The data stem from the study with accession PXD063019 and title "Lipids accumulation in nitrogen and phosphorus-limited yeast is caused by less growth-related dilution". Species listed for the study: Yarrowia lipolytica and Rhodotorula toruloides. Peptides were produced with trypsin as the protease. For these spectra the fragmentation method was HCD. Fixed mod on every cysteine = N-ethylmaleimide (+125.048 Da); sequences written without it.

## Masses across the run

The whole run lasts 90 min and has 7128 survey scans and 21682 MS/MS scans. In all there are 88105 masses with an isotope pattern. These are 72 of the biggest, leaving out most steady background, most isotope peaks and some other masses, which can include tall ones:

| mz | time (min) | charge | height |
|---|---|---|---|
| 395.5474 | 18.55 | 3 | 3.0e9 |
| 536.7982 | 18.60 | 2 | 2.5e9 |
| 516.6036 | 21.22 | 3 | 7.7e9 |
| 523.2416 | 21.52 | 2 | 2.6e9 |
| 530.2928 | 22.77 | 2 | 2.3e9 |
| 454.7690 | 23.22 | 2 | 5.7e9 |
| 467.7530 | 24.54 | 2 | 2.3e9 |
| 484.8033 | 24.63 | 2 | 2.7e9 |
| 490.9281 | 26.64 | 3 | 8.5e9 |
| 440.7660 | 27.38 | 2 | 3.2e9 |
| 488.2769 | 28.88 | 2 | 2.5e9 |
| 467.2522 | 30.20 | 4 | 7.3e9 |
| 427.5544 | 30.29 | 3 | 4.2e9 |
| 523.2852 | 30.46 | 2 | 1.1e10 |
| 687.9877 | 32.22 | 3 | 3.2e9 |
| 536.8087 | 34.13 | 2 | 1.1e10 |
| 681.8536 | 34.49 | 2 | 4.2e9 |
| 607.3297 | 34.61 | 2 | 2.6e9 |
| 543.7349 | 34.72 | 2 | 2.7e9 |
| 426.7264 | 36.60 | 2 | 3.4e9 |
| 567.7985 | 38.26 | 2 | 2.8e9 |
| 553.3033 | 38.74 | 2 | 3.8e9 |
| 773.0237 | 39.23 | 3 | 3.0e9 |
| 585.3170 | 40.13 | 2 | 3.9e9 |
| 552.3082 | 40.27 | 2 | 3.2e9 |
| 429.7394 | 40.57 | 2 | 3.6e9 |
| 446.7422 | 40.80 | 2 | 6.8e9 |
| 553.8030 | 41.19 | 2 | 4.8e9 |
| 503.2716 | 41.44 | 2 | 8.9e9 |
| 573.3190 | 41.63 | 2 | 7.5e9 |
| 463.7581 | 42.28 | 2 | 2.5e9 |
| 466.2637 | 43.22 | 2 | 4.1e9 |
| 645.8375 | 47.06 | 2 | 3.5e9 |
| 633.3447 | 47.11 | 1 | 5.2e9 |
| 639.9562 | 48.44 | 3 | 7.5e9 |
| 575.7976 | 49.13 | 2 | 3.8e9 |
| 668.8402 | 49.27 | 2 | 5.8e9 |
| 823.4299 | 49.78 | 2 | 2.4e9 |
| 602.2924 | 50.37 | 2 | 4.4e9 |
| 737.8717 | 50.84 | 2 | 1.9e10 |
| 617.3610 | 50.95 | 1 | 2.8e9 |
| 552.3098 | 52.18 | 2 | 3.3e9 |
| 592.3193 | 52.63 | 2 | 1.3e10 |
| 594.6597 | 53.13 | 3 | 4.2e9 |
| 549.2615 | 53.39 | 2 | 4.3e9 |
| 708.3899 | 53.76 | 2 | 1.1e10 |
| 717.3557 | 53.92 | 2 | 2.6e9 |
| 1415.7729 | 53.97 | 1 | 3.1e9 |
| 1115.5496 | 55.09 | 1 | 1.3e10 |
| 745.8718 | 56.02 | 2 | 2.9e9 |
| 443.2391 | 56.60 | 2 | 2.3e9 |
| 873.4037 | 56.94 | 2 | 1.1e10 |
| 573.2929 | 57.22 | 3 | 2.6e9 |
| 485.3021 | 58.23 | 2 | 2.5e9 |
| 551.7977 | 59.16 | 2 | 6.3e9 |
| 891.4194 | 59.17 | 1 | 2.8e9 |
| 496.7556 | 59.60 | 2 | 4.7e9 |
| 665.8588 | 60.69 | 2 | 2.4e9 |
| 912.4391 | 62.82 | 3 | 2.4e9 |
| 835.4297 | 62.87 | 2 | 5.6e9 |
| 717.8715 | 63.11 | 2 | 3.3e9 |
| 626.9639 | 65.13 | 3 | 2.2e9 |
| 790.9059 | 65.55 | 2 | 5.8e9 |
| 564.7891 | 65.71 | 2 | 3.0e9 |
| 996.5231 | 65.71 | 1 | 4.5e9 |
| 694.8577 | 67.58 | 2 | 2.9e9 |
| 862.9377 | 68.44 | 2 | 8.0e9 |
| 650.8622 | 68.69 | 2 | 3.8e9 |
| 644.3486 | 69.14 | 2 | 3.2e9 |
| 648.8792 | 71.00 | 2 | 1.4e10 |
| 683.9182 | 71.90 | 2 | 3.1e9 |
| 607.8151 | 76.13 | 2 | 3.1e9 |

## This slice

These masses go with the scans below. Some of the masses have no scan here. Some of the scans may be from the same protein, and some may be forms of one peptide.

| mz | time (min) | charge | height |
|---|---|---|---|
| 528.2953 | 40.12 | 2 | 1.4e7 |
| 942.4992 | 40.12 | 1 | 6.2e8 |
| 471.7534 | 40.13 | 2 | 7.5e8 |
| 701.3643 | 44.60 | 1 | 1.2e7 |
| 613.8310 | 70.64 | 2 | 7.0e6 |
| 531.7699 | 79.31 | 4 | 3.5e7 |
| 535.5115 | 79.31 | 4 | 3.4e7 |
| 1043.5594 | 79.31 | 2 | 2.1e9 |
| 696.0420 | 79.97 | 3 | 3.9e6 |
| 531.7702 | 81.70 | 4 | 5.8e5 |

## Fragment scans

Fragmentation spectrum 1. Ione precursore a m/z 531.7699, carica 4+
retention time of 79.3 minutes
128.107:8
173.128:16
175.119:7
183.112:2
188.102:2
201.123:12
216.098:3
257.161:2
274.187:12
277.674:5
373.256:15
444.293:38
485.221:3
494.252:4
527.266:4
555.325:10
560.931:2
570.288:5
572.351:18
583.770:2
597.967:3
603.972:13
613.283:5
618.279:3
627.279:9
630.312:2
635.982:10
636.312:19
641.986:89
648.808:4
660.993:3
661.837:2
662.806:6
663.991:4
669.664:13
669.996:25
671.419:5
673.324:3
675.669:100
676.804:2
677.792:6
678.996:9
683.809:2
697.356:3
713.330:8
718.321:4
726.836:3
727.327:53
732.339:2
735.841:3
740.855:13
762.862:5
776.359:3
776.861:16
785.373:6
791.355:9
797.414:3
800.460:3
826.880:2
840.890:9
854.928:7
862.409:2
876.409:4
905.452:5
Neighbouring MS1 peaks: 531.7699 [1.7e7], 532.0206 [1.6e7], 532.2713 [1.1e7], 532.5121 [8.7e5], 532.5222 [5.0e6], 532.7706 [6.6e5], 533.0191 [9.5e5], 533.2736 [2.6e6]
Annotation: none made
Peptide: none found

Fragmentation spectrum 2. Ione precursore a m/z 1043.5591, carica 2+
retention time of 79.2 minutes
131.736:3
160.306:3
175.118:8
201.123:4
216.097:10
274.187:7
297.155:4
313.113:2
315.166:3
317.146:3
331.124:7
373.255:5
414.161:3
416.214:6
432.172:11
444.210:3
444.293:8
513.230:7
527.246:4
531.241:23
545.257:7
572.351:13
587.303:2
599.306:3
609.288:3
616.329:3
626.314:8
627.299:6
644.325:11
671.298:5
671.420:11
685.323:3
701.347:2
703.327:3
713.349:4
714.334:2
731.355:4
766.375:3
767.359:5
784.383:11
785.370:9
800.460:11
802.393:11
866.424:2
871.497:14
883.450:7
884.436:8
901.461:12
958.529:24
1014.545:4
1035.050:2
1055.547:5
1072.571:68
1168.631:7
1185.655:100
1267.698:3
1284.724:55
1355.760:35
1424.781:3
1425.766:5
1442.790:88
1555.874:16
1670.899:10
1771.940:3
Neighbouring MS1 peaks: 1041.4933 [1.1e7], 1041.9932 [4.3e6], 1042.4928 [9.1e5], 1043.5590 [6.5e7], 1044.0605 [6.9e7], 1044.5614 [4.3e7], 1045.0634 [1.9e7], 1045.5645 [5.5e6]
Annotation:
  175.12 y1 +R
  274.19 y2 +V
  373.26 y3 +V
  444.29 y4 +A
  572.35 y5 +Q
  671.42 y6 +V
  800.46 y7 +E
  871.50 y8 +A
  958.53 y9 +S
  1072.57 y10 +N
  1185.66 y11 +I
  1284.72 y12 +V
  1355.76 y13 +A
  1442.79 y14 +S
  1555.87 y15 +I
  1670.90 y16 +D
  1771.94 y17 +T
  201.12 b2 +VT
  315.17 b3 +N
  416.21 b4 +T
  531.24 b5 +D
  644.33 b6 +I
  731.36 b7 +S
  802.39 b8 +A
  901.46 b9 +V
  1014.55 b10 +I
  1055.55 y10-NH3
  1168.63 y11-NH3
  1267.70 y12-NH3
  1424.78 y14-H2O
  1425.77 y14-NH3
  297.16 b3-H2O
  513.23 b5-H2O
  626.31 b6-H2O
  627.30 b6-NH3
  713.35 b7-H2O
  714.33 b7-NH3
  784.38 b8-H2O
  785.37 b8-NH3
  883.45 b9-H2O
  884.44 b9-NH3
  616.33 a6
  1035.05 precursor-NH3 2+
  216.10 internal-TN
  313.11 internal-NTD-H2O
  317.15 internal-TNT
  331.12 internal-NTD
  432.17 internal-TNTD
  444.21 internal-NTDI
Peptide: VTNTDISAVINSAEVQAVVR
Assignment confidence: very high, 99%
Also possible: none found
From: RHTO0S09e01420g1_1 (RHTO0S_09e01420g, A0A061B336)

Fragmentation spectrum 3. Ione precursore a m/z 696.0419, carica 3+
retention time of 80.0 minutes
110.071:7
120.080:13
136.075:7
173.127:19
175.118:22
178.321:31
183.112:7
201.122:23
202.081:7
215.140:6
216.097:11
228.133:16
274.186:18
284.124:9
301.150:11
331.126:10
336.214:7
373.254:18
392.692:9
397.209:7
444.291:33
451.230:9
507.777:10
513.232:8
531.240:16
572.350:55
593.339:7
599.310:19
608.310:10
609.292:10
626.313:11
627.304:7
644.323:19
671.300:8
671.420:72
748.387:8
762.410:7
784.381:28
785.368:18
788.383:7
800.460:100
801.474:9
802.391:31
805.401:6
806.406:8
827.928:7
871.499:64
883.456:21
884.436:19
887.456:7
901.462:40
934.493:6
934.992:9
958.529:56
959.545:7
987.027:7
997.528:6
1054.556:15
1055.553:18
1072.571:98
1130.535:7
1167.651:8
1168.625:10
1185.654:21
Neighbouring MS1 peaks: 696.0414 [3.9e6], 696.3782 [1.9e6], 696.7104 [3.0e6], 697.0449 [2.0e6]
Same neutral mass as scan 2, at another charge. Shared peaks include scan 2's y4, y5, y6, y7, y8, y9, y10 and y11.
Annotation:
  175.12 y1 +R
  274.19 y2 +V
  373.25 y3 +V
  444.29 y4 +A
  572.35 y5 +Q
  671.42 y6 +V
  336.21 y6 2+
  800.46 y7 +E
  871.50 y8 +A
  958.53 y9 +S
  1072.57 y10 +N
  1185.65 y11 +I
  201.12 b2 +VT
  531.24 b5 +NTD
  644.32 b6 +I
  802.39 b8 +SA
  901.46 b9 +V
  1054.56 y10-H2O
  1055.55 y10-NH3
  1167.65 y11-H2O
  1168.63 y11-NH3
  934.49 y18-H2O 2+
  934.99 y18-NH3 2+
  183.11 b2-H2O
  513.23 b5-H2O
  626.31 b6-H2O
  784.38 b8-H2O
  785.37 b8-NH3
  883.46 b9-H2O
  884.44 b9-NH3
  173.13 a2
  202.08 internal-NS
  216.10 internal-TN
  228.13 internal-IN
  331.13 internal-NTD
Peptide: VTNTDISAVINSAEVQAVVR
Assignment confidence: very high, 99%
Also possible: none found
From: RHTO0S09e01420g1_1 (RHTO0S_09e01420g, A0A061B336)

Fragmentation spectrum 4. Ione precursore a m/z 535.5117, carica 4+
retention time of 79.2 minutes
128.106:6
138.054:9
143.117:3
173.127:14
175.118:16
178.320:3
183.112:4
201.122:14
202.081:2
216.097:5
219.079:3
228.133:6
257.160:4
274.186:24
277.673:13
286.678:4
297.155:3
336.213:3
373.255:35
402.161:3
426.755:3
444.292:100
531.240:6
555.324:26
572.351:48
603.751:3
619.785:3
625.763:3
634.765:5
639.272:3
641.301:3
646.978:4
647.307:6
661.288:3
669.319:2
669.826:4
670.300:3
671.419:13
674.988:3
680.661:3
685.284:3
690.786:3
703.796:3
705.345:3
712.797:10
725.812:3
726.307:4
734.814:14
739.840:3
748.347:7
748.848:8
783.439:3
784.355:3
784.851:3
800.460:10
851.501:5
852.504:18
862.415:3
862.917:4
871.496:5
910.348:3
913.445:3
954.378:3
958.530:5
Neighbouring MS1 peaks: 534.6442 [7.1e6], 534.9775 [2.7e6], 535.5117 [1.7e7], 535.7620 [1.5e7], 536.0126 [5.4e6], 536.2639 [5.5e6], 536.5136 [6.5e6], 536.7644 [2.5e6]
Annotation: none made
Peptide: unknown

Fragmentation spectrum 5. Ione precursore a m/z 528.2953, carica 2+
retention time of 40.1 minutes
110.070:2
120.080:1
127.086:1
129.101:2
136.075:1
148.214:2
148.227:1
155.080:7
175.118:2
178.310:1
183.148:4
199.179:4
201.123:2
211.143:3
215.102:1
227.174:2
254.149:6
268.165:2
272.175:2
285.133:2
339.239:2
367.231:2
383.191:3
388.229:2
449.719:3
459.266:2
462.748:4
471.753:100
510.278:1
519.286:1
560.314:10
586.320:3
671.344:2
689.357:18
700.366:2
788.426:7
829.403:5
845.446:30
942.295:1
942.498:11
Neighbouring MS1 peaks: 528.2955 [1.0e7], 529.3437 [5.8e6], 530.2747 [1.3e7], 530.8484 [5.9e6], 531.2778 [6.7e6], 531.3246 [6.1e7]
Annotation:
  175.12 y1 +R
  388.23 y3 +NV
  459.27 y4 +A
  560.31 y5 +T
  689.36 y6 +E
  788.43 y7 +V
  845.45 y8 +G
  942.50 y9 +P
  471.75 y9 2+
  211.14 b2 +IP
  268.17 b3 +G
  367.23 b4 +V
  671.34 y6-H2O
  462.75 y9-H2O 2+
  183.15 a2
  339.24 a4
  519.29 precursor-H2O 2+
  127.09 internal-PG-CO
  155.08 internal-PG
  254.15 internal-PGV
  383.19 internal-PGVE
Peptide: IPGVETANVR
Assignment confidence: very high, 99%
Also possible: none found
From: RHTO0S09e01420g1_1 (RHTO0S_09e01420g, A0A061B336)

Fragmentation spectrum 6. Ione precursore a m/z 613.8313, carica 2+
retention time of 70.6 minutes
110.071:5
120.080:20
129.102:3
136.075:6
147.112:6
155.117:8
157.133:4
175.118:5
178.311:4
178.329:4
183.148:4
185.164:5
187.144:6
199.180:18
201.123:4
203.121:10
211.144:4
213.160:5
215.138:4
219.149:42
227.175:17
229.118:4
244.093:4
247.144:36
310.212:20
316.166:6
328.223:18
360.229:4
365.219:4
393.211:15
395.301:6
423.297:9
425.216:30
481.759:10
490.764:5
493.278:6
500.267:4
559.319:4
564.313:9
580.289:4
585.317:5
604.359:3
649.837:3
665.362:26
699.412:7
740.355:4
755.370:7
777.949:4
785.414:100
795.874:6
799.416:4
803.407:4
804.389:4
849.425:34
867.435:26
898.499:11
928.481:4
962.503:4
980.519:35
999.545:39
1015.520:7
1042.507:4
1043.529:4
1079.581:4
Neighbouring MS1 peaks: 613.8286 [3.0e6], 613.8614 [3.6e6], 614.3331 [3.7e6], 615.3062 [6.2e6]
Annotation:
  147.11 y1 +K
  365.22 y3 +FA
  493.28 y5 +GA
  564.31 y6 +A
  665.36 y7 +T
  867.44 y8 +W(ox)
  980.52 y9 +I
  490.76 y9 2+
  1079.58 y10 +V
  247.14 b2 +FV
  360.23 b3 +I
  129.10 y1-H2O
  201.12 y2-NH3
  849.43 y8-H2O
  425.22 y8-H2O 2+
  962.50 y9-H2O
  481.76 y9-H2O 2+
  219.15 a2
  185.16 internal-VI-CO
  213.16 internal-VI
  316.17 internal-IW(ox)
  120.08 imm F
Peptide: FVIW(ox)TAGAFAK
Assignment confidence: high, 90%
Also possible: none found
From: RHTO0S09e01420g1_1 (RHTO0S_09e01420g, A0A061B336)

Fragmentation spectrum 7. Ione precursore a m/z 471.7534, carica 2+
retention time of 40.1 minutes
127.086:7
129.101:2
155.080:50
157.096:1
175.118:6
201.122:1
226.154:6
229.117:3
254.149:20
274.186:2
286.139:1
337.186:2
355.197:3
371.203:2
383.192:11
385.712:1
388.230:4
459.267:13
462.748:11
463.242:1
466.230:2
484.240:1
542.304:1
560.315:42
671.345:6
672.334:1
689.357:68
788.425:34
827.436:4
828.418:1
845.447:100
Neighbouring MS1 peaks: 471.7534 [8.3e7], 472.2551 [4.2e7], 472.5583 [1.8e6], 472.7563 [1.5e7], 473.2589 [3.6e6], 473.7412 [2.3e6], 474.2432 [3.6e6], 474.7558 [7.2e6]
Against scan 5, this peptide measures about 113.08 Da lighter. The two peak together, so the shorter may have broken off the longer in the ion source. The peaks in common include that scan's y1, y3, y4, y5, y6, y7 and y8. Moved by the same mass: that scan's b3 to 155.08 (b2 here), b4 to 254.15 (b3 here).
Annotation:
  175.12 y1 +R
  274.19 y2 +V
  388.23 y3 +N
  459.27 y4 +A
  560.32 y5 +T
  689.36 y6 +E
  788.43 y7 +V
  845.45 y8 +G
  155.08 b2 +PG
  254.15 b3 +V
  383.19 b4 +E
  484.24 b5 +T
  371.20 y3-NH3
  542.30 y5-H2O
  671.35 y6-H2O
  672.33 y6-NH3
  385.71 y7-H2O 2+
  827.44 y8-H2O
  828.42 y8-NH3
  466.23 b5-H2O
  127.09 a2
  226.15 a3
  355.20 a4
  462.75 precursor-H2O 2+
  463.24 precursor-NH3 2+
  129.10 internal-GV-CO
  157.10 internal-GV
  201.12 internal-VE-CO
  229.12 internal-VE
  286.14 internal-GVE
Peptide: PGVETANVR
Assignment confidence: very high, 99%
Also possible: none found
From: RHTO0S09e01420g1_1 (RHTO0S_09e01420g, A0A061B336)

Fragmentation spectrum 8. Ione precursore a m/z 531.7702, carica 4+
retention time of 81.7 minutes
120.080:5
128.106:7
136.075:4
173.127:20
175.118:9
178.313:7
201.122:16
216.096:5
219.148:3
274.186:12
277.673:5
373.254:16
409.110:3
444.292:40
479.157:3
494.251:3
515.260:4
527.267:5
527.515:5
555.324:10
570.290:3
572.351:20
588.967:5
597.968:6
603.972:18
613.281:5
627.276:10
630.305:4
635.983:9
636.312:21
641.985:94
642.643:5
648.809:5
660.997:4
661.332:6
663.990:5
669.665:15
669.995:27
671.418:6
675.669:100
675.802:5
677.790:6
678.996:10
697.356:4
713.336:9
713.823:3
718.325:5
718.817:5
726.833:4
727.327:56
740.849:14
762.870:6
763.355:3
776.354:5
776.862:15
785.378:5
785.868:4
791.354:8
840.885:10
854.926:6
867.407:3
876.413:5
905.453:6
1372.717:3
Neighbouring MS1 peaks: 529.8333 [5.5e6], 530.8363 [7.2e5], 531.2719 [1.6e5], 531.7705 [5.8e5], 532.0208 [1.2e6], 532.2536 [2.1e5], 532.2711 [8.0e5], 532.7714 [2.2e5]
Against scan 3, this peptide measures about 37.95 Da heavier. The peaks in common include scan 3's b2, y1, y2, y3, y4, y5 and y6.
Annotation:
  175.12 y1 +R
  274.19 y2 +V
  373.25 y3 +V
  444.29 y4 +A
  572.35 y5 +Q
  671.42 y6 +V
  697.36 y13 2+
  854.93 y16 2+ +DIS
  905.45 y17 2+ +T
  201.12 b2 +VT
  555.32 y5-NH3
  713.34 b7-H2O
  173.13 a2
  527.27 precursor-H2O 4+
  527.52 precursor-NH3 4+
Peptide: VTNTDISAVINSAEVQAVVR and a calcium ion in place of two protons (+37.947 Da), position not fixed by the fragments
Assignment confidence: high, 90%
Also possible: none found
From: RHTO0S09e01420g1_1 (RHTO0S_09e01420g, A0A061B336)

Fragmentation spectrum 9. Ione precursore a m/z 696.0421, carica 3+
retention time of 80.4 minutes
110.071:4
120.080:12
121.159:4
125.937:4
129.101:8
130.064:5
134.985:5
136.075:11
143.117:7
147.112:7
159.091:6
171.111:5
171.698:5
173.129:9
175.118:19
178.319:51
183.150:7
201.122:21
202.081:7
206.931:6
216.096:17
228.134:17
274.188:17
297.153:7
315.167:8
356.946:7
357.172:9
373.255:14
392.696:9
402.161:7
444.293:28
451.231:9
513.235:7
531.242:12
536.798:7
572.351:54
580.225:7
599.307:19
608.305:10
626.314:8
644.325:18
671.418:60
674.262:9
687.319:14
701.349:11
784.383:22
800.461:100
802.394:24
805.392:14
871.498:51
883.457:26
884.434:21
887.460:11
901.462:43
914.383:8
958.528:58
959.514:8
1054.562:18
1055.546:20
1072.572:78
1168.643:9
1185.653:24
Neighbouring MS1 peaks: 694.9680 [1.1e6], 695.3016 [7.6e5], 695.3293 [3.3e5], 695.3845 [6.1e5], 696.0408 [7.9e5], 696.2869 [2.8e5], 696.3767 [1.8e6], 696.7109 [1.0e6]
The same precursor as scan 3 and at about the same time. The peaks in common include that scan's y4, y5, y6, y7, y8, y9, y10 and y11.
Annotation:
  175.12 y1 +R
  274.19 y2 +V
  373.26 y3 +V
  444.29 y4 +A
  572.35 y5 +Q
  671.42 y6 +V
  800.46 y7 +E
  871.50 y8 +A
  958.53 y9 +S
  1072.57 y10 +N
  1185.65 y11 +I
  201.12 b2 +VT
  315.17 b3 +N
  531.24 b5 +TD
  644.33 b6 +I
  802.39 b8 +SA
  901.46 b9 +V
  1054.56 y10-H2O
  1055.55 y10-NH3
  297.15 b3-H2O
  513.24 b5-H2O
  626.31 b6-H2O
  784.38 b8-H2O
  883.46 b9-H2O
  884.43 b9-NH3
  173.13 a2
  143.12 internal-AV-CO
  171.11 internal-AV
  202.08 internal-NS
  216.10 internal-TN
  228.13 internal-IN
  402.16 internal-NSAE
Peptide: VTNTDISAVINSAEVQAVVR
Assignment confidence: very high, 99%
Also possible: none found
From: RHTO0S09e01420g1_1 (RHTO0S_09e01420g, A0A061B336)

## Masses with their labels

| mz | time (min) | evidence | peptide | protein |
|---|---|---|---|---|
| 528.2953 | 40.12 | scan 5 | IPGVETANVR | RHTO0S09e01420g1_1 (A0A061B336) |
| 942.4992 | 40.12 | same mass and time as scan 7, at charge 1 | PGVETANVR | RHTO0S09e01420g1_1 (A0A061B336) |
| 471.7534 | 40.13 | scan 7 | PGVETANVR | RHTO0S09e01420g1_1 (A0A061B336) |
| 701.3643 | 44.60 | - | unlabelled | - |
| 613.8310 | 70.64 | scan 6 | FVIW(ox)TAGAFAK | RHTO0S09e01420g1_1 (A0A061B336) |
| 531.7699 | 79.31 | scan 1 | unlabelled | - |
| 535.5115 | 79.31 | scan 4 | unlabelled | - |
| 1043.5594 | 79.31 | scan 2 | VTNTDISAVINSAEVQAVVR | RHTO0S09e01420g1_1 (A0A061B336) |
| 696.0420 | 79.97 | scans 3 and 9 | VTNTDISAVINSAEVQAVVR | RHTO0S09e01420g1_1 (A0A061B336) |
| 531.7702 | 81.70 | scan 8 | VTNTDISAVINSAEVQAVVR, carrying a calcium ion in place of two protons (+37.947 Da) at an undetermined site | RHTO0S09e01420g1_1 (A0A061B336) |

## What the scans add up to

- Scans 2, 3, 5, 6, 7, 8 and 9: 4 peptides of RHTO0S09e01420g1_1 (RHTO0S_09e01420g, A0A061B336). These scans cover residues 222-231, 247-257 and 282-301 of its 373 residues.